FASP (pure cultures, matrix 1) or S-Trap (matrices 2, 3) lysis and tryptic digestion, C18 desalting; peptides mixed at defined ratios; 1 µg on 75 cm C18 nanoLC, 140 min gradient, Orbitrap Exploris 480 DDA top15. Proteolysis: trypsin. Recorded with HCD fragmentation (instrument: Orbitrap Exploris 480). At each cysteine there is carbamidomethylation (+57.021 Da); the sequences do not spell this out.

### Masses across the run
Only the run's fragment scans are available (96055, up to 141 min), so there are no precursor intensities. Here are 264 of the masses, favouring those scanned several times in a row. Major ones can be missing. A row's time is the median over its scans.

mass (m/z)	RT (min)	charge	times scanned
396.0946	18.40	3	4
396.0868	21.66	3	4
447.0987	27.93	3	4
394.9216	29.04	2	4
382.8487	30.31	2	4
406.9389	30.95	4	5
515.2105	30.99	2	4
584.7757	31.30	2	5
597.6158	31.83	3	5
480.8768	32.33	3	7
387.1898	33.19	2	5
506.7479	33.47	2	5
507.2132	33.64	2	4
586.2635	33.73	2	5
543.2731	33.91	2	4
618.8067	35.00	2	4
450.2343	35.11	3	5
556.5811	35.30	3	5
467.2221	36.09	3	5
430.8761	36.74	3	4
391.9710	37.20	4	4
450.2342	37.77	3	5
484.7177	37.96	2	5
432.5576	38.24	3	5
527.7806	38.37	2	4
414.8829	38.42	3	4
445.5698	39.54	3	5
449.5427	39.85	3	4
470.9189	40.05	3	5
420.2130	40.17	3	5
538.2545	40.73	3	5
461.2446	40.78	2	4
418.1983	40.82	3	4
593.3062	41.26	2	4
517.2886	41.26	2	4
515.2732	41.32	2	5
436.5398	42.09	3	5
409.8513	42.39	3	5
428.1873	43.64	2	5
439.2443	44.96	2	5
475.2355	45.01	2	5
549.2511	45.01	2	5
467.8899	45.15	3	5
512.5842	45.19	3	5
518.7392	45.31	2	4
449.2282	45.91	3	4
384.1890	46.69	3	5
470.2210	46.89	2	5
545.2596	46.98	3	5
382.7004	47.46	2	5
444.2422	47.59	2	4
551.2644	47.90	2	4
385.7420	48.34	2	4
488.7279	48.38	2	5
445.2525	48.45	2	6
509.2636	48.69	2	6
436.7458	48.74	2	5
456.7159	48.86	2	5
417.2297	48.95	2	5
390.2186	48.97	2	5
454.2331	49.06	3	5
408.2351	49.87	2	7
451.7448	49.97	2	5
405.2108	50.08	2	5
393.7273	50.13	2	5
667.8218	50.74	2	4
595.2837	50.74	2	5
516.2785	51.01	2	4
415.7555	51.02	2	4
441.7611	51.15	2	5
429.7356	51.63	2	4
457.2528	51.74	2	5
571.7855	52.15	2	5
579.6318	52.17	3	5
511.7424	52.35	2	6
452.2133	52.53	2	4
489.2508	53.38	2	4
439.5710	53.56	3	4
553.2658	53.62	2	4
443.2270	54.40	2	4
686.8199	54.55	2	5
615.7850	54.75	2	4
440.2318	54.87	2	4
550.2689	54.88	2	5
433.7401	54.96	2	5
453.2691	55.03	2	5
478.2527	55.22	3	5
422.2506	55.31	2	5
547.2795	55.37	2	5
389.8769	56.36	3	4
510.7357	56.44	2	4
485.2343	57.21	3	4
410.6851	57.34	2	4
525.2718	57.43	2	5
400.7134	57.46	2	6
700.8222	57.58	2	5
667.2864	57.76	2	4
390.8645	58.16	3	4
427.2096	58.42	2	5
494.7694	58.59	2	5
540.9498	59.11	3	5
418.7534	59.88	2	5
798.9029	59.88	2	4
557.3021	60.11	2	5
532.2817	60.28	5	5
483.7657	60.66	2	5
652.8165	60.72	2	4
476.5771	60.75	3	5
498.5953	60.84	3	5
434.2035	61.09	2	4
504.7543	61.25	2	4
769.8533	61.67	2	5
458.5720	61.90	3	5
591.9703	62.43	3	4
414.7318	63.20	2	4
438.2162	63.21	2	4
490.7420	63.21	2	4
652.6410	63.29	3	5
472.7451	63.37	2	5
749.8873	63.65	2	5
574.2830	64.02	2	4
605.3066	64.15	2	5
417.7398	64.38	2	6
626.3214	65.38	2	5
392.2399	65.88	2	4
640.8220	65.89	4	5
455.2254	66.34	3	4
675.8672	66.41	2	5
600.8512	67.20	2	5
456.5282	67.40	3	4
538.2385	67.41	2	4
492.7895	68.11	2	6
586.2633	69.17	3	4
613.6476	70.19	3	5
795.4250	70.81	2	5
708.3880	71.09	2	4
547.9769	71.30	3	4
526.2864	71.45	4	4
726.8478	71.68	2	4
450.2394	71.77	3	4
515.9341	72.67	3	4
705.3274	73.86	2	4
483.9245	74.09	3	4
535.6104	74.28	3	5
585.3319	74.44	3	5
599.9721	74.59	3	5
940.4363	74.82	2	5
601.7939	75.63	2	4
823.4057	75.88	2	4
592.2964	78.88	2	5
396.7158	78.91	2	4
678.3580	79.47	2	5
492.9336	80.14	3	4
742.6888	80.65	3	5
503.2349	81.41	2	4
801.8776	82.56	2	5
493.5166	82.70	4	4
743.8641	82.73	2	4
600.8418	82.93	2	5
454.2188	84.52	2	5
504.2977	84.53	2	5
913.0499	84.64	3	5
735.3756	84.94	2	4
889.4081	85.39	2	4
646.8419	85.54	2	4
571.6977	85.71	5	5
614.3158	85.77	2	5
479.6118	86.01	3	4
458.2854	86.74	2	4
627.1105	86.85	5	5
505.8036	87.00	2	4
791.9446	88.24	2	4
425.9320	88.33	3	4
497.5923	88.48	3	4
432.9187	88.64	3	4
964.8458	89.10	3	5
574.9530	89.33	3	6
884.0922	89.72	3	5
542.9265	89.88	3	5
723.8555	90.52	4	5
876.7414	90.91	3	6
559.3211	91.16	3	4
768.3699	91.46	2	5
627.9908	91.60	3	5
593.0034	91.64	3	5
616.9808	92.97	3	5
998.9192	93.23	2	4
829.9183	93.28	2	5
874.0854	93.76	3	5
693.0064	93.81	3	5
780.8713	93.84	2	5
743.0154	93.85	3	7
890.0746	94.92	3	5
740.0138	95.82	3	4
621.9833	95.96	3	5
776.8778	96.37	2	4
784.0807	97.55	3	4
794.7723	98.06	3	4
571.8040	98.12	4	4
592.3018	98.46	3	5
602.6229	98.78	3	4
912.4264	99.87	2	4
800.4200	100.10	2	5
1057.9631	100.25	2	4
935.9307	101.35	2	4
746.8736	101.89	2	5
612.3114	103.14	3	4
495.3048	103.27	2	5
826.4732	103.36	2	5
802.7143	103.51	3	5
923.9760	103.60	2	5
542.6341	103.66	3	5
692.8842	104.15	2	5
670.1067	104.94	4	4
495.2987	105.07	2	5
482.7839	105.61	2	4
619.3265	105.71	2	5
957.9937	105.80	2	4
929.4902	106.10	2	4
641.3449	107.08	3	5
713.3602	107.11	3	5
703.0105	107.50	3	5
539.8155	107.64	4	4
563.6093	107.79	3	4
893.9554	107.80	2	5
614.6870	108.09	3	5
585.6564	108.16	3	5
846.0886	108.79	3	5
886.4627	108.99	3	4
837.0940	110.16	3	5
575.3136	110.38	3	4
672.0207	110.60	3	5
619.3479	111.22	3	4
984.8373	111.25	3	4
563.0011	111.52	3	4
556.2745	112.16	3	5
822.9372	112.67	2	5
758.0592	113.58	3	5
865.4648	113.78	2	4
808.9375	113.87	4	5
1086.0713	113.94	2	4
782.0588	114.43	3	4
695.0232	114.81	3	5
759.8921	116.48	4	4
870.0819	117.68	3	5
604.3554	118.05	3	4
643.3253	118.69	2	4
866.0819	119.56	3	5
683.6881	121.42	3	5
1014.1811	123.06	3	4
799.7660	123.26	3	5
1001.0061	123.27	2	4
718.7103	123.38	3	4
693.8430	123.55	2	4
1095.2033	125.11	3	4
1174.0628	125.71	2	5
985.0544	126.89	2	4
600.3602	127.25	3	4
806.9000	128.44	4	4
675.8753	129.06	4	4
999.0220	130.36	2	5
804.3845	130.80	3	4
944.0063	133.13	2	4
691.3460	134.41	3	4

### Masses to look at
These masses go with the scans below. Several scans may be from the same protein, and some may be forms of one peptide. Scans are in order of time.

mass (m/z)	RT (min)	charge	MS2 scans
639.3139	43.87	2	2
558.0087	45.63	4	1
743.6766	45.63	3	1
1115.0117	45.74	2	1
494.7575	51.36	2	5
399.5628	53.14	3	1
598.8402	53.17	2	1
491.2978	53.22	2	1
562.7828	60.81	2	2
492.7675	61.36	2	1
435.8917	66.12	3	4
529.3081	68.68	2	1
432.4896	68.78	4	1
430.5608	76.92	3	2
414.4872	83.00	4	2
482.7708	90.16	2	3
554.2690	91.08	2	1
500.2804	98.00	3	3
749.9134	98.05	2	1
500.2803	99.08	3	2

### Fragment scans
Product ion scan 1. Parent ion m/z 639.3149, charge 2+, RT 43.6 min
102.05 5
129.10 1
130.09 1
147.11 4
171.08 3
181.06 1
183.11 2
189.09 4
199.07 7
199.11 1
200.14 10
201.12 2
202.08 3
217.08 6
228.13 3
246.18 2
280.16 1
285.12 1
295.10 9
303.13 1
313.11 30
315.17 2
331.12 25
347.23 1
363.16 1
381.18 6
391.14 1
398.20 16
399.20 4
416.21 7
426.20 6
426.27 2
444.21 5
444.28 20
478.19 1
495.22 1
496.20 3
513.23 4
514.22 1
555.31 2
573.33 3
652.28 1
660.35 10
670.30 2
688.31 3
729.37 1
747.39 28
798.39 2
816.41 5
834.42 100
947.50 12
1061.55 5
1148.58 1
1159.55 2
Call: ESNISSSEPTVK (99%)
From: Ribonuclease E (rne, Q1MIH4, Rhizobium johnstonii)
Peak identities:
102.05 5 a1
129.10 1 y1-H2O
130.09 1 y1-NH3
147.11 4 y1
171.08 3 unknown
181.06 1 unknown
183.11 2 int. IS-H2O
189.09 4 a2
199.07 7 b2-H2O
199.11 1 int. PT
200.14 10 int. NI-CO
201.12 2 int. IS
202.08 3 int. SN
217.08 6 b2
228.13 3 int. NI
246.18 2 y2
280.16 1 unknown
285.12 1 unknown
295.10 9 unknown
303.13 1 a3
313.11 30 b3-H2O
315.17 2 int. SNI
331.12 25 b3
347.23 1 y3
363.16 1 unknown
381.18 6 unknown
391.14 1 int. SSSE
398.20 16 unknown
399.20 4 unknown
416.21 7 a4
426.20 6 b4-H2O
426.27 2 y4-H2O
444.21 5 b4
444.28 20 y4
478.19 1 unknown
495.22 1 unknown
496.20 3 unknown
513.23 4 b5-H2O
514.22 1 unknown
555.31 2 y5-H2O
573.33 3 y5
652.28 1 unknown
660.35 10 y6
670.30 2 unknown
688.31 3 unknown
729.37 1 y7-H2O
747.39 28 y7
798.39 2 unknown
816.41 5 y8-H2O
834.42 100 y8
947.50 12 y9
1061.55 5 y10
1148.58 1 y11
1159.55 2 unknown

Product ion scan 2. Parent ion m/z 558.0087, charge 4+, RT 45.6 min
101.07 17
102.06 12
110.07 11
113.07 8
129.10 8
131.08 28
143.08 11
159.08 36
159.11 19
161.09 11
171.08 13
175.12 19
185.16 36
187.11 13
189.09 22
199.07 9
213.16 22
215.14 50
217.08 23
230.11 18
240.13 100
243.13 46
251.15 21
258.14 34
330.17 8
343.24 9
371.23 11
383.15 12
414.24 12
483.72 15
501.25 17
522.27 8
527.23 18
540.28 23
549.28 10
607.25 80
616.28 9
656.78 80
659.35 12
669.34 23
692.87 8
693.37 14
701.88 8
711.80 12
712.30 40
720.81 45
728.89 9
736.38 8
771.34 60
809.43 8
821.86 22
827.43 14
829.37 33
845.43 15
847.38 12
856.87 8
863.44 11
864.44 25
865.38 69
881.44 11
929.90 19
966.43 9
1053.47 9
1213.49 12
Call: ASVLESTTQVCSHCGGSGHVR (99%)
From: Ribonuclease E (rne, Q1MIH4, Rhizobium johnstonii)
Peak identities:
101.07 17 immonium Q
102.06 12 immonium E
110.07 11 immonium H
113.07 8 unknown
129.10 8 unknown
131.08 28 a2
143.08 11 unknown
159.08 36 b2
159.11 19 int. SV-CO
161.09 11 int. ST-CO
171.08 13 int. ST-H2O
175.12 19 y1
185.16 36 int. VL-CO
187.11 13 int. SV
189.09 22 int. ST
199.07 9 int. ES-H2O
213.16 22 int. VL
215.14 50 int. LE-CO
217.08 23 int. ES
230.11 18 int. TQ
240.13 100 b3-H2O
243.13 46 int. LE
251.15 21 unknown
258.14 34 b3
330.17 8 int. LES
343.24 9 a4
371.23 11 b4
383.15 12 unknown
414.24 12 unknown
483.72 15 y9^2
501.25 17 unknown
522.27 8 unknown
527.23 18 y10^2
540.28 23 unknown
549.28 10 unknown
607.25 80 y11^2
616.28 9 unknown
656.78 80 y12^2
659.35 12 unknown
669.34 23 y7
692.87 8 unknown
693.37 14 unknown
701.88 8 unknown
711.80 12 y13-H2O^2
712.30 40 y13-NH3^2
720.81 45 y13^2
728.89 9 unknown
736.38 8 unknown
771.34 60 y14^2
809.43 8 unknown
821.86 22 y15^2
827.43 14 unknown
829.37 33 y8
845.43 15 unknown
847.38 12 unknown
856.87 8 y16-NH3^2
863.44 11 unknown
864.44 25 unknown
865.38 69 y16^2
881.44 11 unknown
929.90 19 y17^2
966.43 9 y9
1053.47 9 y10
1213.49 12 y11

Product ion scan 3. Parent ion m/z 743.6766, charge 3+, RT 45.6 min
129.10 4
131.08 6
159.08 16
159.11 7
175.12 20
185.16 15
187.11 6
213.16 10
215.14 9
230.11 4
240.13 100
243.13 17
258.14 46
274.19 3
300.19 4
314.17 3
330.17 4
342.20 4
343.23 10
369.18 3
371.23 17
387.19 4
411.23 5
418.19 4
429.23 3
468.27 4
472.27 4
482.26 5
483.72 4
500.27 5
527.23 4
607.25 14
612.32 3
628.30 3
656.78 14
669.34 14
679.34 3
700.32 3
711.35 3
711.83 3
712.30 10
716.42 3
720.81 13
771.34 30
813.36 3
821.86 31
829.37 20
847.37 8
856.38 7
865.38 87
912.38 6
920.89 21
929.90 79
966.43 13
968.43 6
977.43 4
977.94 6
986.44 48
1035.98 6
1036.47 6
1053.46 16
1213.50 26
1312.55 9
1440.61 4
Same neutral mass as scan 2, in a different charge state and at about the same time. Shared peaks include that scan's y11, y11^2, y12^2, y13^2, y14^2, y15^2, y16^2 and y17^2.
Call: ASVLESTTQVCSHCGGSGHVR (99%)
From: Ribonuclease E (rne, Q1MIH4, Rhizobium johnstonii)
Peak identities:
129.10 4 unknown
131.08 6 a2
159.08 16 b2
159.11 7 int. SV-CO
175.12 20 y1
185.16 15 int. VL-CO
187.11 6 int. SV
213.16 10 int. VL
215.14 9 int. LE-CO
230.11 4 int. TQ
240.13 100 b3-H2O
243.13 17 int. LE
258.14 46 b3
274.19 3 y2
300.19 4 int. SVL
314.17 3 unknown
330.17 4 int. LES
342.20 4 int. VLE
343.23 10 a4
369.18 3 unknown
371.23 17 b4
387.19 4 unknown
411.23 5 unknown
418.19 4 int. STTQ
429.23 3 int. SVLE
468.27 4 y4
472.27 4 a5
482.26 5 b5-H2O
483.72 4 y9^2
500.27 5 b5
527.23 4 y10^2
607.25 14 y11^2
612.32 3 y6
628.30 3 unknown
656.78 14 y12^2
669.34 14 y7
679.34 3 unknown
700.32 3 unknown
711.35 3 unknown
711.83 3 unknown
712.30 10 y13-NH3^2
716.42 3 unknown
720.81 13 y13^2
771.34 30 y14^2
813.36 3 unknown
821.86 31 y15^2
829.37 20 y8
847.37 8 unknown
856.38 7 y16-H2O^2
865.38 87 y16^2
912.38 6 unknown
920.89 21 y17-H2O^2
929.90 79 y17^2
966.43 13 y9
968.43 6 unknown
977.43 4 y18-H2O^2
977.94 6 y18-NH3^2
986.44 48 y18^2
1035.98 6 unknown
1036.47 6 unknown
1053.46 16 y10
1213.50 26 y11
1312.55 9 y12
1440.61 4 y13

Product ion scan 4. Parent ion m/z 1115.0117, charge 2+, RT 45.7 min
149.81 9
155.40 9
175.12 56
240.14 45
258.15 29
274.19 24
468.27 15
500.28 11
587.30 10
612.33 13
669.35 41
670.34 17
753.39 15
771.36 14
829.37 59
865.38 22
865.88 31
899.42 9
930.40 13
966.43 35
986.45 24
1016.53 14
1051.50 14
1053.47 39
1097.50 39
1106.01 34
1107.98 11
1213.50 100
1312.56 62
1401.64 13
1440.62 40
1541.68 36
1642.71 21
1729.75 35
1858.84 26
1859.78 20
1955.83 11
Same neutral mass as scan 3, in a different charge state and at about the same time. Recurring here: that scan's y8, y9, y10, y11, y12, y13, y16^2 and y18^2.
Call: ASVLESTTQVCSHCGGSGHVR (99%)
From: Ribonuclease E (rne, Q1MIH4, Rhizobium johnstonii)
Peak identities:
149.81 9 unknown
155.40 9 unknown
175.12 56 y1
240.14 45 b3-H2O
258.15 29 b3
274.19 24 y2
468.27 15 y4
500.28 11 b5
587.30 10 b6
612.33 13 y6
669.35 41 y7
670.34 17 b7-H2O
753.39 15 unknown
771.36 14 unknown
829.37 59 y8
865.38 22 y16^2
865.88 31 y16^2+i
899.42 9 unknown
930.40 13 unknown
966.43 35 y9
986.45 24 y18^2
1016.53 14 b10
1051.50 14 unknown
1053.47 39 y10
1097.50 39 unknown
1106.01 34 precursor-H2O^2
1107.98 11 unknown
1213.50 100 y11
1312.56 62 y12
1401.64 13 unknown
1440.62 40 y13
1541.68 36 y14
1642.71 21 y15
1729.75 35 y16
1858.84 26 unknown
1859.78 20 unknown
1955.83 11 b19

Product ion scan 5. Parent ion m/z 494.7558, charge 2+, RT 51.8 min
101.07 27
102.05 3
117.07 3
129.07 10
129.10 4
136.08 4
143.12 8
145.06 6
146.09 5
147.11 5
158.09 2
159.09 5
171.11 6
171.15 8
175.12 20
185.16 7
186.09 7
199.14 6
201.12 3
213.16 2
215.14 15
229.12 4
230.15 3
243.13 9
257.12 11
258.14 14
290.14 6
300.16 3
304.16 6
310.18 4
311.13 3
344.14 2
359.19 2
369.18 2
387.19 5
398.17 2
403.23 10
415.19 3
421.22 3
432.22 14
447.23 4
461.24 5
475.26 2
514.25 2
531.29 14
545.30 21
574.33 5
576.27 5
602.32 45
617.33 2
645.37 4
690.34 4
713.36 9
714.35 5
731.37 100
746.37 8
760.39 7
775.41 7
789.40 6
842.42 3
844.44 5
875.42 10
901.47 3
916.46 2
Call: SGIEAQLDR (99%)
From: Ribonuclease E (rne, Q1MIH4, Rhizobium johnstonii)
Peak identities:
101.07 27 immonium Q
102.05 3 immonium E
117.07 3 a2
129.07 10 unknown
129.10 4 unknown
136.08 4 unknown
143.12 8 int. GI-CO
145.06 6 b2
146.09 5 unknown
147.11 5 unknown
158.09 2 y1-NH3
159.09 5 unknown
171.11 6 int. GI
171.15 8 unknown
175.12 20 y1
185.16 7 unknown
186.09 7 unknown
199.14 6 unknown
201.12 3 unknown
213.16 2 unknown
215.14 15 int. IE-CO
229.12 4 unknown
230.15 3 a3
243.13 9 int. IE
257.12 11 unknown
258.14 14 b3
290.14 6 y2
300.16 3 int. GIE
304.16 6 unknown
310.18 4 unknown
311.13 3 unknown
344.14 2 unknown
359.19 2 a4
369.18 2 b4-H2O
387.19 5 b4
398.17 2 unknown
403.23 10 y3
415.19 3 unknown
421.22 3 unknown
432.22 14 unknown
447.23 4 unknown
461.24 5 unknown
475.26 2 unknown
514.25 2 y4-NH3
531.29 14 y4
545.30 21 unknown
574.33 5 unknown
576.27 5 unknown
602.32 45 y5
617.33 2 unknown
645.37 4 unknown
690.34 4 unknown
713.36 9 y6-H2O
714.35 5 unknown
731.37 100 y6
746.37 8 unknown
760.39 7 unknown
775.41 7 unknown
789.40 6 unknown
842.42 3 unknown
844.44 5 y7
875.42 10 unknown
901.47 3 y8
916.46 2 unknown

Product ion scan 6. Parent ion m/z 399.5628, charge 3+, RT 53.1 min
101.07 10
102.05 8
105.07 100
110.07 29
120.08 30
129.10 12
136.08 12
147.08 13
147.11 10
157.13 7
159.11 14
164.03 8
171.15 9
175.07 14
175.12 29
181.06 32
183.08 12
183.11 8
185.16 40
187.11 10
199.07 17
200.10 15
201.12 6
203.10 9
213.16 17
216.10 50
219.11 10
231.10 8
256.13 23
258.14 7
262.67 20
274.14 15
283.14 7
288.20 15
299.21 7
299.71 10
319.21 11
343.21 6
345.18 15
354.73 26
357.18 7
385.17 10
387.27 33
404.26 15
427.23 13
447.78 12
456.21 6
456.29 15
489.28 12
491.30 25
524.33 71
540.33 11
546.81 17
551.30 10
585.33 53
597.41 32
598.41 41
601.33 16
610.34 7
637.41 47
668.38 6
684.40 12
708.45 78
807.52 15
Call: SQSSVALHVLR (99%)
From: Ribonuclease E (rne, Q1MIH4, Rhizobium johnstonii)
Peak identities:
101.07 10 immonium Q
102.05 8 unknown
105.07 100 unknown
110.07 29 immonium H
120.08 30 unknown
129.10 12 unknown
136.08 12 unknown
147.08 13 int. SS-CO
147.11 10 unknown
157.13 7 unknown
159.11 14 int. SV-CO
164.03 8 unknown
171.15 9 unknown
175.07 14 int. SS
175.12 29 y1
181.06 32 unknown
183.08 12 unknown
183.11 8 unknown
185.16 40 int. VL-CO
187.11 10 int. SV
199.07 17 b2-NH3
200.10 15 unknown
201.12 6 unknown
203.10 9 unknown
213.16 17 int. VL
216.10 50 b2
219.11 10 unknown
231.10 8 unknown
256.13 23 int. SSV-H2O
258.14 7 int. SVA
262.67 20 y4^2
274.14 15 int. SSV
283.14 7 unknown
288.20 15 y2
299.21 7 unknown
299.71 10 unknown
319.21 11 y5^2
343.21 6 unknown
345.18 15 int. SSVA
354.73 26 y6^2
357.18 7 unknown
385.17 10 unknown
387.27 33 y3
404.26 15 y7^2
427.23 13 unknown
447.78 12 y8^2
456.21 6 unknown
456.29 15 unknown
489.28 12 unknown
491.30 25 y9^2
524.33 71 y4
540.33 11 unknown
546.81 17 y10-NH3^2
551.30 10 unknown
585.33 53 unknown
597.41 32 unknown
598.41 41 unknown
601.33 16 unknown
610.34 7 unknown
637.41 47 y5
668.38 6 unknown
684.40 12 unknown
708.45 78 y6
807.52 15 y7

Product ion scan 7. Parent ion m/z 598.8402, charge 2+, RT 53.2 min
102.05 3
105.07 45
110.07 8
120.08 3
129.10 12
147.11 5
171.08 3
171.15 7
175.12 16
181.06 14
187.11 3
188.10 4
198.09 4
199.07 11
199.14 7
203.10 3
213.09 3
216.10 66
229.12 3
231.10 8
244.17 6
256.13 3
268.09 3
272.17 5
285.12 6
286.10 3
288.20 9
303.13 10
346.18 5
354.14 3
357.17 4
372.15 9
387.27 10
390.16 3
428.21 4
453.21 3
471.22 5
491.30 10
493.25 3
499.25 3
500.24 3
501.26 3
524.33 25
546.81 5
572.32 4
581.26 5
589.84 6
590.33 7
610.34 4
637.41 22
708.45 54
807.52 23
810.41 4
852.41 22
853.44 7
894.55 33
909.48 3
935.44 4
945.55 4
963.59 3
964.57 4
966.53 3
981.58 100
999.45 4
The same neutral mass as scan 6, in a different charge state and at about the same time. The peaks in common include that scan's y1, y2, y3, y4, y5, y6, y7 and y9^2.
Call: SQSSVALHVLR (99%)
From: Ribonuclease E (rne, Q1MIH4, Rhizobium johnstonii)
Peak identities:
102.05 3 unknown
105.07 45 unknown
110.07 8 immonium H
120.08 3 unknown
129.10 12 unknown
147.11 5 unknown
171.08 3 unknown
171.15 7 unknown
175.12 16 y1
181.06 14 unknown
187.11 3 int. SV
188.10 4 a2
198.09 4 b2-H2O
199.07 11 b2-NH3
199.14 7 unknown
203.10 3 unknown
213.09 3 unknown
216.10 66 b2
229.12 3 unknown
231.10 8 unknown
244.17 6 unknown
256.13 3 unknown
268.09 3 unknown
272.17 5 unknown
285.12 6 b3-H2O
286.10 3 b3-NH3
288.20 9 y2
303.13 10 b3
346.18 5 unknown
354.14 3 unknown
357.17 4 unknown
372.15 9 b4-H2O
387.27 10 y3
390.16 3 b4
428.21 4 unknown
453.21 3 unknown
471.22 5 b5-H2O
491.30 10 y9^2
493.25 3 unknown
499.25 3 unknown
500.24 3 unknown
501.26 3 unknown
524.33 25 y4
546.81 5 y10-NH3^2
572.32 4 unknown
581.26 5 unknown
589.84 6 precursor-H2O^2
590.33 7 precursor-NH3^2
610.34 4 unknown
637.41 22 y5
708.45 54 y6
807.52 23 y7
810.41 4 b8
852.41 22 unknown
853.44 7 unknown
894.55 33 y8
909.48 3 b9
935.44 4 unknown
945.55 4 unknown
963.59 3 unknown
964.57 4 y9-NH3
966.53 3 unknown
981.58 100 y9
999.45 4 unknown

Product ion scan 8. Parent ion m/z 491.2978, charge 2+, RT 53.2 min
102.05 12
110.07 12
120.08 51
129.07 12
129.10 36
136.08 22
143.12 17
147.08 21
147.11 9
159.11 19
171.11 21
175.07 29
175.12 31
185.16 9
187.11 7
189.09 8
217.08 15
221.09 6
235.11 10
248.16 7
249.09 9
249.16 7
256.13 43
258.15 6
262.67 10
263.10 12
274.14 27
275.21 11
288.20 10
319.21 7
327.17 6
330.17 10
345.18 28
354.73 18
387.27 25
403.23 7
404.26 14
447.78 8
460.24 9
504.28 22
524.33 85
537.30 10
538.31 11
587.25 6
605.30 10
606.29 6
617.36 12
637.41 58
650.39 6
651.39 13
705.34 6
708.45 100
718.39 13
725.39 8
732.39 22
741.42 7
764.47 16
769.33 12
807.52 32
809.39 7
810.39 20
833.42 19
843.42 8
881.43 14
Against scan 7, the neutral mass is about 215.08 Da lighter. Recurring here: that scan's y1, y2, y3, y4, y5, y6 and y7.
Call: SSVALHVLR (99%)
From: Ribonuclease E (rne, Q1MIH4, Rhizobium johnstonii)
Peak identities:
102.05 12 unknown
110.07 12 immonium H
120.08 51 unknown
129.07 12 unknown
129.10 36 unknown
136.08 22 unknown
143.12 17 int. VA-CO
147.08 21 a2
147.11 9 unknown
159.11 19 int. SV-CO
171.11 21 int. VA
175.07 29 b2
175.12 31 y1
185.16 9 unknown
187.11 7 int. SV
189.09 8 unknown
217.08 15 unknown
221.09 6 unknown
235.11 10 unknown
248.16 7 unknown
249.09 9 unknown
249.16 7 unknown
256.13 43 b3-H2O
258.15 6 int. SVA
262.67 10 y4^2
263.10 12 unknown
274.14 27 b3
275.21 11 unknown
288.20 10 y2
319.21 7 y5^2
327.17 6 b4-H2O
330.17 10 unknown
345.18 28 b4
354.73 18 y6^2
387.27 25 y3
403.23 7 unknown
404.26 14 y7^2
447.78 8 y8^2
460.24 9 unknown
504.28 22 unknown
524.33 85 y4
537.30 10 unknown
538.31 11 unknown
587.25 6 unknown
605.30 10 unknown
606.29 6 unknown
617.36 12 unknown
637.41 58 y5
650.39 6 unknown
651.39 13 unknown
705.34 6 unknown
708.45 100 y6
718.39 13 unknown
725.39 8 unknown
732.39 22 unknown
741.42 7 unknown
764.47 16 unknown
769.33 12 unknown
807.52 32 y7
809.39 7 unknown
810.39 20 unknown
833.42 19 unknown
843.42 8 unknown
881.43 14 unknown

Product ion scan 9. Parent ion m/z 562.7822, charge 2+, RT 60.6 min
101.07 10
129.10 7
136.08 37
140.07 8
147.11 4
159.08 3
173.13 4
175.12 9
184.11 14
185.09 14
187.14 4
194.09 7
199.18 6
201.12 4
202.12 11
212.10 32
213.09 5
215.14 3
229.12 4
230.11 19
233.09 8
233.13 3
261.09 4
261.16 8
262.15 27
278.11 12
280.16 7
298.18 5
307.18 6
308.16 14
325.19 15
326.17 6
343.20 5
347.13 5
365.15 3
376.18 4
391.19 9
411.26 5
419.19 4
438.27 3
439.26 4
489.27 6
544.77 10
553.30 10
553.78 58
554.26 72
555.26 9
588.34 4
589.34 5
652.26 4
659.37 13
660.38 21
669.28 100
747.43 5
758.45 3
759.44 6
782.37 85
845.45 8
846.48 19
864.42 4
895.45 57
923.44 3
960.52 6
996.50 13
Call: QTIIDYESR (99%)
From: Ribonuclease E (rne, Q1MIH4, Rhizobium johnstonii)
Peak identities:
101.07 10 a1
129.10 7 unknown
136.08 37 immonium Y
140.07 8 unknown
147.11 4 unknown
159.08 3 unknown
173.13 4 unknown
175.12 9 y1
184.11 14 unknown
185.09 14 unknown
187.14 4 int. TI-CO
194.09 7 unknown
199.18 6 unknown
201.12 4 int. ID-CO
202.12 11 a2
212.10 32 b2-H2O
213.09 5 b2-NH3
215.14 3 int. TI
229.12 4 int. ID
230.11 19 b2
233.09 8 unknown
233.13 3 unknown
261.09 4 unknown
261.16 8 unknown
262.15 27 y2
278.11 12 unknown
280.16 7 unknown
298.18 5 unknown
307.18 6 unknown
308.16 14 unknown
325.19 15 b3-H2O
326.17 6 b3-NH3
343.20 5 b3
347.13 5 unknown
365.15 3 unknown
376.18 4 unknown
391.19 9 y3
411.26 5 unknown
419.19 4 unknown
438.27 3 b4-H2O
439.26 4 b4-NH3
489.27 6 unknown
544.77 10 unknown
553.30 10 b5-H2O
553.78 58 precursor-H2O^2
554.26 72 unknown
555.26 9 unknown
588.34 4 unknown
589.34 5 unknown
652.26 4 y5-NH3
659.37 13 unknown
660.38 21 unknown
669.28 100 y5
747.43 5 unknown
758.45 3 unknown
759.44 6 unknown
782.37 85 y6
845.45 8 unknown
846.48 19 unknown
864.42 4 unknown
895.45 57 y7
923.44 3 unknown
960.52 6 unknown
996.50 13 y8
Likely also present: YNSVAVLDGGK/2 at m/z 561.80, with y1 147.11, y3 261.16, b2 278.11, b3 365.15, y4 376.18, y5 489.27, y6 588.34, y7 659.37, y8 758.45

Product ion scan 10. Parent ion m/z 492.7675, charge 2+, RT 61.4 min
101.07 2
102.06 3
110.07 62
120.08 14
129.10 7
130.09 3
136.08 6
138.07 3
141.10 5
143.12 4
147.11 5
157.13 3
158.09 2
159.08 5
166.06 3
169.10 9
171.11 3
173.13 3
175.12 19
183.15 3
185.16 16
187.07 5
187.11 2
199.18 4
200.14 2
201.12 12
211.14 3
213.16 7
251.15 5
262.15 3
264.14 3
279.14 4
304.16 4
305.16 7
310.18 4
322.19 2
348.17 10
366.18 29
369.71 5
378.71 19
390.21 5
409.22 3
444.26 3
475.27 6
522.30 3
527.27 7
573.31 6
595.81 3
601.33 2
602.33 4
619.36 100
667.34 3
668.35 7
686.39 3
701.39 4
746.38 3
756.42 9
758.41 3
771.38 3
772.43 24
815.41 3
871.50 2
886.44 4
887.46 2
Call: DIHPIFSR (99%)
From: Ribonuclease E (rne, Q1MIH4, Rhizobium johnstonii)
Peak identities:
101.07 2 unknown
102.06 3 unknown
110.07 62 immonium H
120.08 14 immonium F
129.10 7 unknown
130.09 3 unknown
136.08 6 unknown
138.07 3 unknown
141.10 5 unknown
143.12 4 unknown
147.11 5 unknown
157.13 3 unknown
158.09 2 y1-NH3
159.08 5 unknown
166.06 3 unknown
169.10 9 unknown
171.11 3 unknown
173.13 3 unknown
175.12 19 y1
183.15 3 int. PI-CO
185.16 16 unknown
187.07 5 unknown
187.11 2 unknown
199.18 4 unknown
200.14 2 unknown
201.12 12 a2
211.14 3 int. PI
213.16 7 unknown
251.15 5 int. IH
262.15 3 y2
264.14 3 unknown
279.14 4 unknown
304.16 4 unknown
305.16 7 unknown
310.18 4 y5^2
322.19 2 unknown
348.17 10 b3-H2O
366.18 29 b3
369.71 5 y6-H2O^2
378.71 19 y6^2
390.21 5 unknown
409.22 3 y3
444.26 3 unknown
475.27 6 unknown
522.30 3 y4
527.27 7 unknown
573.31 6 unknown
595.81 3 unknown
601.33 2 unknown
602.33 4 y5-NH3
619.36 100 y5
667.34 3 unknown
668.35 7 unknown
686.39 3 unknown
701.39 4 unknown
746.38 3 unknown
756.42 9 y6
758.41 3 unknown
771.38 3 unknown
772.43 24 unknown
815.41 3 unknown
871.50 2 unknown
886.44 4 unknown
887.46 2 unknown

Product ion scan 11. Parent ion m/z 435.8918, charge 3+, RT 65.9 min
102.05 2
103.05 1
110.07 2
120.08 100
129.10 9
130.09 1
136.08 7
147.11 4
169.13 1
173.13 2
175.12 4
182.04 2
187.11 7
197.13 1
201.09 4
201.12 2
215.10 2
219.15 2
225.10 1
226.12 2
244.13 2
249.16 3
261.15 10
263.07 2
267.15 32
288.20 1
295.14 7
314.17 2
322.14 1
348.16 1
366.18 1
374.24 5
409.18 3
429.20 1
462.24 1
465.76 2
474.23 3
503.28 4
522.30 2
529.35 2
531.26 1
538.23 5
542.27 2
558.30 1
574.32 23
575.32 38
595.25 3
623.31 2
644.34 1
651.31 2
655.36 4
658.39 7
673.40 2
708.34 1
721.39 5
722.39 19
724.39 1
Call: ISHFGLLEM[Oxidation]SR (98%)
From: Ribonuclease E (rne, Q1MIH4, Rhizobium johnstonii)
Peak identities:
102.05 2 immonium E
103.05 1 unknown
110.07 2 immonium H
120.08 100 immonium F
129.10 9 unknown
130.09 1 unknown
136.08 7 unknown
147.11 4 unknown
169.13 1 unknown
173.13 2 a2
175.12 4 y1
182.04 2 unknown
187.11 7 unknown
197.13 1 unknown
201.09 4 unknown
201.12 2 b2
215.10 2 unknown
219.15 2 unknown
225.10 1 unknown
226.12 2 unknown
244.13 2 unknown
249.16 3 unknown
261.15 10 unknown
263.07 2 unknown
267.15 32 unknown
288.20 1 unknown
295.14 7 unknown
314.17 2 unknown
322.14 1 unknown
348.16 1 unknown
366.18 1 unknown
374.24 5 unknown
409.18 3 y3
429.20 1 unknown
462.24 1 unknown
465.76 2 unknown
474.23 3 y4-CH4SO
503.28 4 unknown
522.30 2 unknown
529.35 2 unknown
531.26 1 unknown
538.23 5 y4
542.27 2 b5
558.30 1 unknown
574.32 23 unknown
575.32 38 unknown
595.25 3 unknown
623.31 2 unknown
644.34 1 unknown
651.31 2 y5
655.36 4 b6
658.39 7 unknown
673.40 2 unknown
708.34 1 unknown
721.39 5 unknown
722.39 19 unknown
724.39 1 unknown
Likely also present: FFAELNK/2 at m/z 434.73, with y1 147.11, y2 261.15, b2 295.14, b3 366.18, y3 374.24, y4 503.28, y5 574.32, y6 721.39

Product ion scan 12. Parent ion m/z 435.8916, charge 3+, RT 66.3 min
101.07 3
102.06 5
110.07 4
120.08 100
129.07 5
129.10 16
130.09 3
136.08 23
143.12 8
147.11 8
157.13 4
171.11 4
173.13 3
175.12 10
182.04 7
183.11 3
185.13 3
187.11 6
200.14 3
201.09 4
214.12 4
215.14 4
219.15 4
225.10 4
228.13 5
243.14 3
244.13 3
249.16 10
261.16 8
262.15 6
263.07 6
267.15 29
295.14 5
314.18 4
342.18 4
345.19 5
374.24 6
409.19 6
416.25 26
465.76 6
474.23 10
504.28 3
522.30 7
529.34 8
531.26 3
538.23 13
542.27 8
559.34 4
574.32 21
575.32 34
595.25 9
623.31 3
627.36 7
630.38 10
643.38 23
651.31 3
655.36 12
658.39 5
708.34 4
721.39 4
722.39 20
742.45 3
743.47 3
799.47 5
Same precursor as scan 11 and at about the same time. Shared peaks include scan 11's b5, b6, y1, y3, y4 and y5.
Call: ISHFGLLEM[Oxidation]SR (99%)
From: Ribonuclease E (rne, Q1MIH4, Rhizobium johnstonii)
Peak identities:
101.07 3 unknown
102.06 5 immonium E
110.07 4 immonium H
120.08 100 immonium F
129.07 5 unknown
129.10 16 unknown
130.09 3 unknown
136.08 23 unknown
143.12 8 unknown
147.11 8 unknown
157.13 4 unknown
171.11 4 unknown
173.13 3 a2
175.12 10 y1
182.04 7 unknown
183.11 3 b2-H2O
185.13 3 unknown
187.11 6 unknown
200.14 3 unknown
201.09 4 unknown
214.12 4 unknown
215.14 4 unknown
219.15 4 unknown
225.10 4 unknown
228.13 5 unknown
243.14 3 unknown
244.13 3 unknown
249.16 10 unknown
261.16 8 unknown
262.15 6 y2
263.07 6 unknown
267.15 29 unknown
295.14 5 unknown
314.18 4 unknown
342.18 4 unknown
345.19 5 y3-CH4SO
374.24 6 unknown
409.19 6 y3
416.25 26 unknown
465.76 6 unknown
474.23 10 y4-CH4SO
504.28 3 unknown
522.30 7 unknown
529.34 8 unknown
531.26 3 unknown
538.23 13 y4
542.27 8 b5
559.34 4 unknown
574.32 21 unknown
575.32 34 unknown
595.25 9 unknown
623.31 3 unknown
627.36 7 a6
630.38 10 unknown
643.38 23 unknown
651.31 3 y5
655.36 12 b6
658.39 5 unknown
708.34 4 unknown
721.39 4 unknown
722.39 20 unknown
742.45 3 unknown
743.47 3 unknown
799.47 5 unknown

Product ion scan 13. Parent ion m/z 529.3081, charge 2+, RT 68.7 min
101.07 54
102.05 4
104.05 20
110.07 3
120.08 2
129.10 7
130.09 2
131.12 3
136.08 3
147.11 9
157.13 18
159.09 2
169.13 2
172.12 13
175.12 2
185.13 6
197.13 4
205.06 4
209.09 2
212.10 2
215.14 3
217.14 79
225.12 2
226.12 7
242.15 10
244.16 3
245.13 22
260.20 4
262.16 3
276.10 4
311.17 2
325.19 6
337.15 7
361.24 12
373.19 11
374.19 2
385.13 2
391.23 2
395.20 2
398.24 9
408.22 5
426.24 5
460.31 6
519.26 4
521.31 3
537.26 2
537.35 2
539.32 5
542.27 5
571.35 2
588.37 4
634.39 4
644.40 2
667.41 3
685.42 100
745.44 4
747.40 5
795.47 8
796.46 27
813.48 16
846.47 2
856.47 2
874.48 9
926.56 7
Call: MLQPQVTLK (99%)
From: Ribonuclease E (rne, Q1MIH4, Rhizobium johnstonii)
Peak identities:
101.07 54 immonium Q
102.05 4 unknown
104.05 20 immonium M
110.07 3 unknown
120.08 2 unknown
129.10 7 y1-H2O
130.09 2 y1-NH3
131.12 3 unknown
136.08 3 unknown
147.11 9 y1
157.13 18 unknown
159.09 2 unknown
169.13 2 unknown
172.12 13 unknown
175.12 2 unknown
185.13 6 unknown
197.13 4 int. TL-H2O
205.06 4 unknown
209.09 2 unknown
212.10 2 unknown
215.14 3 int. TL
217.14 79 a2
225.12 2 unknown
226.12 7 int. QP
242.15 10 int. LQ
244.16 3 unknown
245.13 22 b2
260.20 4 y2
262.16 3 unknown
276.10 4 unknown
311.17 2 unknown
325.19 6 int. PQV
337.15 7 unknown
361.24 12 y3
373.19 11 b3
374.19 2 unknown
385.13 2 unknown
391.23 2 unknown
395.20 2 unknown
398.24 9 y7-H2O^2
408.22 5 unknown
426.24 5 int. PQVT
460.31 6 y4
519.26 4 unknown
521.31 3 unknown
537.26 2 unknown
537.35 2 unknown
539.32 5 int. PQVTL
542.27 5 unknown
571.35 2 y5-NH3
588.37 4 y5
634.39 4 unknown
644.40 2 unknown
667.41 3 y6-H2O
685.42 100 y6
745.44 4 unknown
747.40 5 unknown
795.47 8 y7-H2O
796.46 27 y7-NH3
813.48 16 y7
846.47 2 unknown
856.47 2 unknown
874.48 9 unknown
926.56 7 y8

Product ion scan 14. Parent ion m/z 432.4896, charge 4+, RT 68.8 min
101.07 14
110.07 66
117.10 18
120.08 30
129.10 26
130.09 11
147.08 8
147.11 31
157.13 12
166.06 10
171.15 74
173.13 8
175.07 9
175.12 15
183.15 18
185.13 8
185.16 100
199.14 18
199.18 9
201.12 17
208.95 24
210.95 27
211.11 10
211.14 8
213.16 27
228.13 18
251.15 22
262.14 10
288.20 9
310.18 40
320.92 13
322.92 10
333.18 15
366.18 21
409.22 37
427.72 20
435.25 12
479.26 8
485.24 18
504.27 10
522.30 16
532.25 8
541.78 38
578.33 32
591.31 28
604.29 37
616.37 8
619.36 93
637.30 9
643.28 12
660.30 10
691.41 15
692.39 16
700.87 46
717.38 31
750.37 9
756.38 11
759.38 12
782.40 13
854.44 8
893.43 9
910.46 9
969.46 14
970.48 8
Relative to scan 10, this peptide measures about 742.41 Da heavier. The peaks in common include that scan's y1, y3, y4, y5 and y5^2.
Call: VVQPYRDIHPIFSR (99%)
From: Ribonuclease E (rne, Q1MIH4, Rhizobium johnstonii)
Peak identities:
101.07 14 immonium Q
110.07 66 immonium H
117.10 18 unknown
120.08 30 immonium F
129.10 26 unknown
130.09 11 unknown
147.08 8 unknown
147.11 31 unknown
157.13 12 unknown
166.06 10 unknown
171.15 74 a2
173.13 8 unknown
175.07 9 unknown
175.12 15 y1
183.15 18 unknown
185.13 8 unknown
185.16 100 unknown
199.14 18 b2
199.18 9 unknown
201.12 17 unknown
208.95 24 unknown
210.95 27 unknown
211.11 10 unknown
211.14 8 unknown
213.16 27 unknown
228.13 18 unknown
251.15 22 unknown
262.14 10 unknown
288.20 9 unknown
310.18 40 y5^2
320.92 13 unknown
322.92 10 unknown
333.18 15 unknown
366.18 21 int. DIH
409.22 37 y3
427.72 20 unknown
435.25 12 y7^2
479.26 8 unknown
485.24 18 unknown
504.27 10 unknown
522.30 16 y4
532.25 8 int. PYRD
541.78 38 unknown
578.33 32 unknown
591.31 28 unknown
604.29 37 unknown
616.37 8 unknown
619.36 93 y5
637.30 9 unknown
643.28 12 unknown
660.30 10 unknown
691.41 15 unknown
692.39 16 unknown
700.87 46 y11^2
717.38 31 unknown
750.37 9 unknown
756.38 11 unknown
759.38 12 unknown
782.40 13 int. PYRDIH
854.44 8 unknown
893.43 9 unknown
910.46 9 unknown
969.46 14 unknown
970.48 8 unknown
Likely also present: IVIDHLGVDADK/3 at m/z 432.24, with y1 147.11, b2 213.16, y2 262.14, y3 333.18, b5 578.33, y6 604.29, b6 691.41, y7 717.38, y8 854.44, y9 969.46

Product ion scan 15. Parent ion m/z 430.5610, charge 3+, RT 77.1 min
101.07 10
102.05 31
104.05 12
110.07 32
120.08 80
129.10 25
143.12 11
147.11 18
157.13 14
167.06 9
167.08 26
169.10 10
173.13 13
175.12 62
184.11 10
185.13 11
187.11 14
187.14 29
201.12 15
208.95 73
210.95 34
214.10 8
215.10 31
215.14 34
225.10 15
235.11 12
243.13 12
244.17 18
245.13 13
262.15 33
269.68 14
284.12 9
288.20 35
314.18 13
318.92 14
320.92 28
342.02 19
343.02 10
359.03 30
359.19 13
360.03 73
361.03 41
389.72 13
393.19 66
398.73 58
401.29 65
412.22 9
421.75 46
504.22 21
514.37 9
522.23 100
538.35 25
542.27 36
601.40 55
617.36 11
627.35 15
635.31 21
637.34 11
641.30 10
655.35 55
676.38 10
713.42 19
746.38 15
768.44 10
Against scan 12, this peptide measures about 15.99 Da lighter. The peaks in common include scan 12's b5, b6, y1 and y2. Moved by the same mass: that scan's y3 to 393.19, y4 to 522.23, y5 to 635.31.
Call: ISHFGLLEMSR (99%)
From: Ribonuclease E (rne, Q1MIH4, Rhizobium johnstonii)
Peak identities:
101.07 10 unknown
102.05 31 immonium E
104.05 12 immonium M
110.07 32 immonium H
120.08 80 immonium F
129.10 25 unknown
143.12 11 unknown
147.11 18 unknown
157.13 14 unknown
167.06 9 unknown
167.08 26 unknown
169.10 10 unknown
173.13 13 a2
175.12 62 y1
184.11 10 unknown
185.13 11 unknown
187.11 14 unknown
187.14 29 unknown
201.12 15 b2
208.95 73 unknown
210.95 34 unknown
214.10 8 unknown
215.10 31 unknown
215.14 34 unknown
225.10 15 unknown
235.11 12 unknown
243.13 12 unknown
244.17 18 unknown
245.13 13 y2-NH3
262.15 33 y2
269.68 14 unknown
284.12 9 unknown
288.20 35 unknown
314.18 13 unknown
318.92 14 unknown
320.92 28 unknown
342.02 19 unknown
343.02 10 unknown
359.03 30 unknown
359.19 13 unknown
360.03 73 unknown
361.03 41 unknown
389.72 13 unknown
393.19 66 y3
398.73 58 unknown
401.29 65 unknown
412.22 9 unknown
421.75 46 unknown
504.22 21 y4-H2O
514.37 9 unknown
522.23 100 y4
538.35 25 unknown
542.27 36 b5
601.40 55 unknown
617.36 11 unknown
627.35 15 unknown
635.31 21 y5
637.34 11 b6-H2O
641.30 10 unknown
655.35 55 b6
676.38 10 unknown
713.42 19 unknown
746.38 15 unknown
768.44 10 b7

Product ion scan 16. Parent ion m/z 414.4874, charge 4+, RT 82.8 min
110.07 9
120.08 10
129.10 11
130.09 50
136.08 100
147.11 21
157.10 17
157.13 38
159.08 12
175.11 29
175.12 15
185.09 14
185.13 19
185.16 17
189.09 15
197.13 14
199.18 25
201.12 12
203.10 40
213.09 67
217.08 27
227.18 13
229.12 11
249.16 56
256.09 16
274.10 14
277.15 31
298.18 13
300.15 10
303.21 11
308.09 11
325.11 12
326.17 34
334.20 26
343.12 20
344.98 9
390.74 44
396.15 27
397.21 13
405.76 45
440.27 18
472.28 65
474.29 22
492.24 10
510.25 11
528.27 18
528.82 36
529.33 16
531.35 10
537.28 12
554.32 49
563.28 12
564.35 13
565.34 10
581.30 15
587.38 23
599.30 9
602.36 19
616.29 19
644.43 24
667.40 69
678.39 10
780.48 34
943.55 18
Call: TTPDIALYLLNHKR (99%)
From: Ribonuclease E (rne, Q1MIH4, Rhizobium johnstonii)
Peak identities:
110.07 9 immonium H
120.08 10 unknown
129.10 11 unknown
130.09 50 unknown
136.08 100 immonium Y
147.11 21 unknown
157.10 17 unknown
157.13 38 int. IA-CO
159.08 12 unknown
175.11 29 a2
175.12 15 y1
185.09 14 b2-H2O
185.13 19 int. IA
185.16 17 unknown
189.09 15 unknown
197.13 14 unknown
199.18 25 int. LL-CO
201.12 12 int. DI-CO
203.10 40 b2
213.09 67 int. PD
217.08 27 unknown
227.18 13 int. LL
229.12 11 int. DI
249.16 56 int. LY-CO
256.09 16 unknown
274.10 14 unknown
277.15 31 int. LY
298.18 13 unknown
300.15 10 b3
303.21 11 y2
308.09 11 unknown
325.11 12 unknown
326.17 34 int. PDI
334.20 26 y5^2
343.12 20 unknown
344.98 9 unknown
390.74 44 y6^2
396.15 27 unknown
397.21 13 int. PDIA
405.76 45 unknown
440.27 18 y3
472.28 65 y7^2
474.29 22 unknown
492.24 10 unknown
510.25 11 b5-H2O
528.27 18 b5
528.82 36 y8^2
529.33 16 unknown
531.35 10 unknown
537.28 12 unknown
554.32 49 y4
563.28 12 unknown
564.35 13 unknown
565.34 10 unknown
581.30 15 b6-H2O
587.38 23 unknown
599.30 9 b6
602.36 19 unknown
616.29 19 unknown
644.43 24 unknown
667.40 69 y5
678.39 10 y11^2
780.48 34 y6
943.55 18 y7

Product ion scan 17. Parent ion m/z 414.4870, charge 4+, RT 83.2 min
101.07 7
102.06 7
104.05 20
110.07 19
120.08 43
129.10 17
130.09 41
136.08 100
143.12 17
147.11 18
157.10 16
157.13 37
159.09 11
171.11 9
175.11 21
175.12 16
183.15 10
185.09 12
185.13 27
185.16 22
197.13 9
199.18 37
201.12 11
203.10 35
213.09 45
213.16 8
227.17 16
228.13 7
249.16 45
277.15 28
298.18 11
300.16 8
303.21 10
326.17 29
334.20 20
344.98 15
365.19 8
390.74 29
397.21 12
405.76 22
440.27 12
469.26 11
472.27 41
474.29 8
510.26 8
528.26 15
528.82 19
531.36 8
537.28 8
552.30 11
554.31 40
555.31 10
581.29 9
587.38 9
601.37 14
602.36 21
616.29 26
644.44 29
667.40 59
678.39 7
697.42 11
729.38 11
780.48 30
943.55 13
Same precursor as scan 16 and at about the same time. Recurring here: that scan's y5, y5^2, y6, y6^2, y7, y7^2, y8^2 and y11^2.
Call: TTPDIALYLLNHKR (99%)
From: Ribonuclease E (rne, Q1MIH4, Rhizobium johnstonii)
Peak identities:
101.07 7 unknown
102.06 7 unknown
104.05 20 unknown
110.07 19 immonium H
120.08 43 unknown
129.10 17 unknown
130.09 41 unknown
136.08 100 immonium Y
143.12 17 unknown
147.11 18 unknown
157.10 16 unknown
157.13 37 int. IA-CO
159.09 11 unknown
171.11 9 unknown
175.11 21 a2
175.12 16 y1
183.15 10 unknown
185.09 12 b2-H2O
185.13 27 int. IA
185.16 22 unknown
197.13 9 unknown
199.18 37 int. LL-CO
201.12 11 unknown
203.10 35 b2
213.09 45 int. PD
213.16 8 unknown
227.17 16 int. LL
228.13 7 int. LN
249.16 45 int. LY-CO
277.15 28 int. LY
298.18 11 unknown
300.16 8 b3
303.21 10 y2
326.17 29 int. PDI
334.20 20 y5^2
344.98 15 unknown
365.19 8 int. LNH
390.74 29 y6^2
397.21 12 int. PDIA
405.76 22 unknown
440.27 12 y3
469.26 11 unknown
472.27 41 y7^2
474.29 8 unknown
510.26 8 b5-H2O
528.26 15 b5
528.82 19 y8^2
531.36 8 unknown
537.28 8 unknown
552.30 11 unknown
554.31 40 y4
555.31 10 unknown
581.29 9 b6-H2O
587.38 9 unknown
601.37 14 unknown
602.36 21 unknown
616.29 26 unknown
644.44 29 unknown
667.40 59 y5
678.39 7 y11^2
697.42 11 unknown
729.38 11 unknown
780.48 30 y6
943.55 13 y7

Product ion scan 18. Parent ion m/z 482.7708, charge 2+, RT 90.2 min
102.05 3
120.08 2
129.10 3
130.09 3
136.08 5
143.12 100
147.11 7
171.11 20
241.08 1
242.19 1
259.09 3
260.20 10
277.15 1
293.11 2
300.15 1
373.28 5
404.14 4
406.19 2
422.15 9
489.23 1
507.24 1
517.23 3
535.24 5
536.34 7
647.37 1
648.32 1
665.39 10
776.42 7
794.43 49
Call: GIEEYLLK (99%)
From: Ribonuclease E (rne, Q1MIH4, Rhizobium johnstonii)
Peak identities:
102.05 3 immonium E
120.08 2 unknown
129.10 3 y1-H2O
130.09 3 y1-NH3
136.08 5 immonium Y
143.12 100 a2
147.11 7 y1
171.11 20 b2
241.08 1 int. EE-H2O
242.19 1 y2-H2O
259.09 3 int. EE
260.20 10 y2
277.15 1 int. YL
293.11 2 int. EY
300.15 1 b3
373.28 5 y3
404.14 4 int. EEY-H2O
406.19 2 int. EYL
422.15 9 int. EEY
489.23 1 unknown
507.24 1 unknown
517.23 3 unknown
535.24 5 int. IEEY
536.34 7 y4
647.37 1 y5-H2O
648.32 1 unknown
665.39 10 y5
776.42 7 y6-H2O
794.43 49 y6

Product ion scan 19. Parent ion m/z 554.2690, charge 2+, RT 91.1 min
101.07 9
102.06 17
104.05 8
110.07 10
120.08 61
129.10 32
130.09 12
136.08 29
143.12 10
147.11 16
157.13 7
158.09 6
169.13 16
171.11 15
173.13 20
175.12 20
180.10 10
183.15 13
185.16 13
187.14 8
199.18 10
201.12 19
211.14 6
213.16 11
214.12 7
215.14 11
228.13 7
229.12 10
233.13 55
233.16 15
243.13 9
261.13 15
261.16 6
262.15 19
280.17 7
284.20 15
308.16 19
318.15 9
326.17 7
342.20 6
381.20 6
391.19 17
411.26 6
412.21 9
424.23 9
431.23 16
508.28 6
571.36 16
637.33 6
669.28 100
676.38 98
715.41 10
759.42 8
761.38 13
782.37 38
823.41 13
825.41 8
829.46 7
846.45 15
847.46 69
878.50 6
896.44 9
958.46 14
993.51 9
Relative to scan 9, this peptide measures about 17.03 Da lighter. Shared peaks include scan 9's y1, y2, y3, y5 and y6. Moved by the same mass: scan 9's b3 to 326.17.
Call: [Gln->pyro-Glu]-QTIIDYESR (99%)
From: Ribonuclease E (rne, Q1MIH4, Rhizobium johnstonii)
Peak identities:
101.07 9 immonium Q
102.06 17 immonium E
104.05 8 unknown
110.07 10 unknown
120.08 61 unknown
129.10 32 unknown
130.09 12 unknown
136.08 29 immonium Y
143.12 10 unknown
147.11 16 unknown
157.13 7 unknown
158.09 6 y1-NH3
169.13 16 unknown
171.11 15 unknown
173.13 20 unknown
175.12 20 y1
180.10 10 unknown
183.15 13 unknown
185.16 13 unknown
187.14 8 unknown
199.18 10 unknown
201.12 19 unknown
211.14 6 unknown
213.16 11 unknown
214.12 7 unknown
215.14 11 unknown
228.13 7 unknown
229.12 10 unknown
233.13 55 unknown
233.16 15 unknown
243.13 9 unknown
261.13 15 unknown
261.16 6 unknown
262.15 19 y2
280.17 7 unknown
284.20 15 unknown
308.16 19 b3-H2O
318.15 9 unknown
326.17 7 b3
342.20 6 int. IID
381.20 6 unknown
391.19 17 y3
411.26 6 unknown
412.21 9 unknown
424.23 9 unknown
431.23 16 unknown
508.28 6 unknown
571.36 16 unknown
637.33 6 unknown
669.28 100 y5
676.38 98 unknown
715.41 10 unknown
759.42 8 unknown
761.38 13 unknown
782.37 38 y6
823.41 13 unknown
825.41 8 unknown
829.46 7 unknown
846.45 15 unknown
847.46 69 unknown
878.50 6 unknown
896.44 9 unknown
958.46 14 unknown
993.51 9 unknown
Likely also present: IGIM[Oxidation]PGSIFR/2 at m/z 553.80, with b2 171.11, b3 284.20, b4 431.23, y6 676.38, y7 823.41

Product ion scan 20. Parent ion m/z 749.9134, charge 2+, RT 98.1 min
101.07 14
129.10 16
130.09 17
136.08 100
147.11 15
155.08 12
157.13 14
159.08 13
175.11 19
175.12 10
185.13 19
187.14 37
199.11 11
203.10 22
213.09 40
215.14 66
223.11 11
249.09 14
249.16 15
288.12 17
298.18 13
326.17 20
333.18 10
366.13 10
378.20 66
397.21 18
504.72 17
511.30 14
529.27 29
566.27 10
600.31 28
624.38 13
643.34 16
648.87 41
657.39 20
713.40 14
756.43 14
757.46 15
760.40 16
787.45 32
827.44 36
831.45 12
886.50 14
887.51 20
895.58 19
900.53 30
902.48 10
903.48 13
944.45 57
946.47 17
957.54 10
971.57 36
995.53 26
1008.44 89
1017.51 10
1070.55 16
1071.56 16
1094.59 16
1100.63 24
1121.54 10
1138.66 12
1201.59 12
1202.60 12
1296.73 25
Against scan 17, this peptide measures about 156.11 Da lighter. Recurring here: scan 17's b2. Shifted by that mass: that scan's y5 to 511.30 (y4 here), y6 to 624.38 (y5 here), y7 to 787.45 (y6 here).
Call: TTPDIALYLLNHK (99%)
From: Ribonuclease E (rne, Q1MIH4, Rhizobium johnstonii)
Peak identities:
101.07 14 unknown
129.10 16 y1-H2O
130.09 17 y1-NH3
136.08 100 immonium Y
147.11 15 y1
155.08 12 unknown
157.13 14 unknown
159.08 13 unknown
175.11 19 a2
175.12 10 unknown
185.13 19 unknown
187.14 37 unknown
199.11 11 unknown
203.10 22 b2
213.09 40 unknown
215.14 66 unknown
223.11 11 unknown
249.09 14 unknown
249.16 15 unknown
288.12 17 unknown
298.18 13 unknown
326.17 20 int. PDI
333.18 10 unknown
366.13 10 unknown
378.20 66 unknown
397.21 18 int. PDIA
504.72 17 unknown
511.30 14 y4
529.27 29 unknown
566.27 10 unknown
600.31 28 unknown
624.38 13 y5
643.34 16 unknown
648.87 41 y11^2
657.39 20 unknown
713.40 14 unknown
756.43 14 unknown
757.46 15 unknown
760.40 16 unknown
787.45 32 y6
827.44 36 unknown
831.45 12 unknown
886.50 14 unknown
887.51 20 unknown
895.58 19 unknown
900.53 30 y7
902.48 10 unknown
903.48 13 unknown
944.45 57 unknown
946.47 17 unknown
957.54 10 unknown
971.57 36 y8
995.53 26 unknown
1008.44 89 unknown
1017.51 10 unknown
1070.55 16 unknown
1071.56 16 unknown
1094.59 16 unknown
1100.63 24 unknown
1121.54 10 unknown
1138.66 12 unknown
1201.59 12 unknown
1202.60 12 unknown
1296.73 25 y11

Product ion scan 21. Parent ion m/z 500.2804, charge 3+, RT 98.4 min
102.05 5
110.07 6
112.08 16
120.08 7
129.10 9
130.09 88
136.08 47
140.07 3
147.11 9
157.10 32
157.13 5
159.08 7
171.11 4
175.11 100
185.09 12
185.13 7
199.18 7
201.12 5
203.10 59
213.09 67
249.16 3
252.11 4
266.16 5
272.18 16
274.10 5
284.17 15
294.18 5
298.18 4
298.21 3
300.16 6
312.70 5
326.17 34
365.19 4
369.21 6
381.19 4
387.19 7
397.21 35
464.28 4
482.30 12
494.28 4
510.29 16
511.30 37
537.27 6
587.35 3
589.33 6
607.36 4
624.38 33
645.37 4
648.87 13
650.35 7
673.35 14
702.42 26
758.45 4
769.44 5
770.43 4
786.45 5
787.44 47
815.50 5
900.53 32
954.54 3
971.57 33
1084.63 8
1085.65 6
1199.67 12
Same neutral mass as scan 20, at another charge and at about the same time. Shared peaks include scan 20's b2, y1, y4, y5, y6, y7, y8 and y11^2.
Call: TTPDIALYLLNHK (99%)
From: Ribonuclease E (rne, Q1MIH4, Rhizobium johnstonii)
Peak identities:
102.05 5 unknown
110.07 6 immonium H
112.08 16 unknown
120.08 7 unknown
129.10 9 y1-H2O
130.09 88 y1-NH3
136.08 47 immonium Y
140.07 3 unknown
147.11 9 y1
157.10 32 unknown
157.13 5 int. IA-CO
159.08 7 unknown
171.11 4 unknown
175.11 100 a2
185.09 12 b2-H2O
185.13 7 int. IA
199.18 7 unknown
201.12 5 unknown
203.10 59 b2
213.09 67 int. PD
249.16 3 unknown
252.11 4 int. NH
266.16 5 y2-H2O
272.18 16 unknown
274.10 5 unknown
284.17 15 y2
294.18 5 unknown
298.18 4 unknown
298.21 3 int. IAL
300.16 6 unknown
312.70 5 y5^2
326.17 34 int. PDI
365.19 4 int. LNH
369.21 6 unknown
381.19 4 y3-NH3
387.19 7 unknown
397.21 35 int. PDIA
464.28 4 unknown
482.30 12 unknown
494.28 4 precursor-H2O^3
510.29 16 int. PDIAL
511.30 37 y4
537.27 6 unknown
587.35 3 unknown
589.33 6 unknown
607.36 4 y5-NH3
624.38 33 y5
645.37 4 unknown
648.87 13 y11^2
650.35 7 unknown
673.35 14 int. PDIALY
702.42 26 unknown
758.45 4 unknown
769.44 5 unknown
770.43 4 unknown
786.45 5 unknown
787.44 47 y6
815.50 5 unknown
900.53 32 y7
954.54 3 y8-NH3
971.57 33 y8
1084.63 8 unknown
1085.65 6 unknown
1199.67 12 y10

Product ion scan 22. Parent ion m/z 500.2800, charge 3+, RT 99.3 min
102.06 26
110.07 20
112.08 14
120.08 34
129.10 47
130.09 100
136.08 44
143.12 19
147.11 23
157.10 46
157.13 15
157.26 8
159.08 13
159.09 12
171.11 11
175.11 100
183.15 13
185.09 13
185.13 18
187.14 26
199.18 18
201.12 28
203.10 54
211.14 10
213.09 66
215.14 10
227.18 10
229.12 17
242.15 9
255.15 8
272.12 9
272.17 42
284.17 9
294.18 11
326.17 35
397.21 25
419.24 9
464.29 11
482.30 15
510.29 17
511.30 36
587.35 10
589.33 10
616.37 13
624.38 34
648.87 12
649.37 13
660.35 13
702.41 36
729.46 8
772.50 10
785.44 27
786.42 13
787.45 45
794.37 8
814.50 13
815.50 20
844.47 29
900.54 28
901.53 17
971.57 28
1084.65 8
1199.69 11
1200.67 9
The same precursor as scan 21. The peaks in common include scan 21's y2, y4, y5, y6, y7, y8, y10 and y11^2.
Call: TTPDIALYLLNHK (99%)
From: Ribonuclease E (rne, Q1MIH4, Rhizobium johnstonii)
Peak identities:
102.06 26 unknown
110.07 20 immonium H
112.08 14 unknown
120.08 34 unknown
129.10 47 y1-H2O
130.09 100 y1-NH3
136.08 44 immonium Y
143.12 19 unknown
147.11 23 y1
157.10 46 unknown
157.13 15 unknown
157.26 8 unknown
159.08 13 unknown
159.09 12 unknown
171.11 11 unknown
175.11 100 a2
183.15 13 unknown
185.09 13 b2-H2O
185.13 18 unknown
187.14 26 unknown
199.18 18 unknown
201.12 28 unknown
203.10 54 b2
211.14 10 unknown
213.09 66 unknown
215.14 10 unknown
227.18 10 unknown
229.12 17 unknown
242.15 9 unknown
255.15 8 unknown
272.12 9 unknown
272.17 42 unknown
284.17 9 y2
294.18 11 unknown
326.17 35 int. PDI
397.21 25 int. PDIA
419.24 9 unknown
464.29 11 unknown
482.30 15 unknown
510.29 17 unknown
511.30 36 y4
587.35 10 unknown
589.33 10 unknown
616.37 13 unknown
624.38 34 y5
648.87 12 y11^2
649.37 13 y11^2+i
660.35 13 unknown
702.41 36 unknown
729.46 8 unknown
772.50 10 unknown
785.44 27 unknown
786.42 13 unknown
787.45 45 y6
794.37 8 unknown
814.50 13 unknown
815.50 20 unknown
844.47 29 unknown
900.54 28 y7
901.53 17 unknown
971.57 28 y8
1084.65 8 y9
1199.69 11 y10
1200.67 9 unknown

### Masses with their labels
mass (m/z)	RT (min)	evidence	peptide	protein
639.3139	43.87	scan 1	ESNISSSEPTVK	rne
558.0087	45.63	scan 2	ASVLESTTQVCSHCGGSGHVR	rne
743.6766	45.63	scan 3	ASVLESTTQVCSHCGGSGHVR	rne
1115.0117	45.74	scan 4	ASVLESTTQVCSHCGGSGHVR	rne
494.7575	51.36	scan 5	SGIEAQLDR	rne
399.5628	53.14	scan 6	SQSSVALHVLR	rne
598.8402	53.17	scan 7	SQSSVALHVLR	rne
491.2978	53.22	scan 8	SSVALHVLR	rne
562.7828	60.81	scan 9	QTIIDYESR	rne
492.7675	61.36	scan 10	DIHPIFSR	rne
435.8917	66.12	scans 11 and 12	ISHFGLLEM[Oxidation]SR	rne
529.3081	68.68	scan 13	MLQPQVTLK	rne
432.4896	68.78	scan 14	VVQPYRDIHPIFSR	rne
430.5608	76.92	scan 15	ISHFGLLEMSR	rne
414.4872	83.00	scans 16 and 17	TTPDIALYLLNHKR	rne
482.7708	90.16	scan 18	GIEEYLLK	rne
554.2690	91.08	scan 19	[Gln->pyro-Glu]-QTIIDYESR	rne
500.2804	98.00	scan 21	TTPDIALYLLNHK	rne
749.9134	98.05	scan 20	TTPDIALYLLNHK	rne
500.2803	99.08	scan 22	TTPDIALYLLNHK	rne

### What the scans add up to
- Scans 1, 2, 3, 4, 5, 6, 7, 8, 9, 10, 11, 12, 13, 14, 15, 16, 17, 18, 19, 20, 21 and 22: 13 peptides of Ribonuclease E (rne, Q1MIH4, Rhizobium johnstonii). These scans cover residues 432-463, 556-566, 571-610, 620-642 and 920-931 of its 957 residues.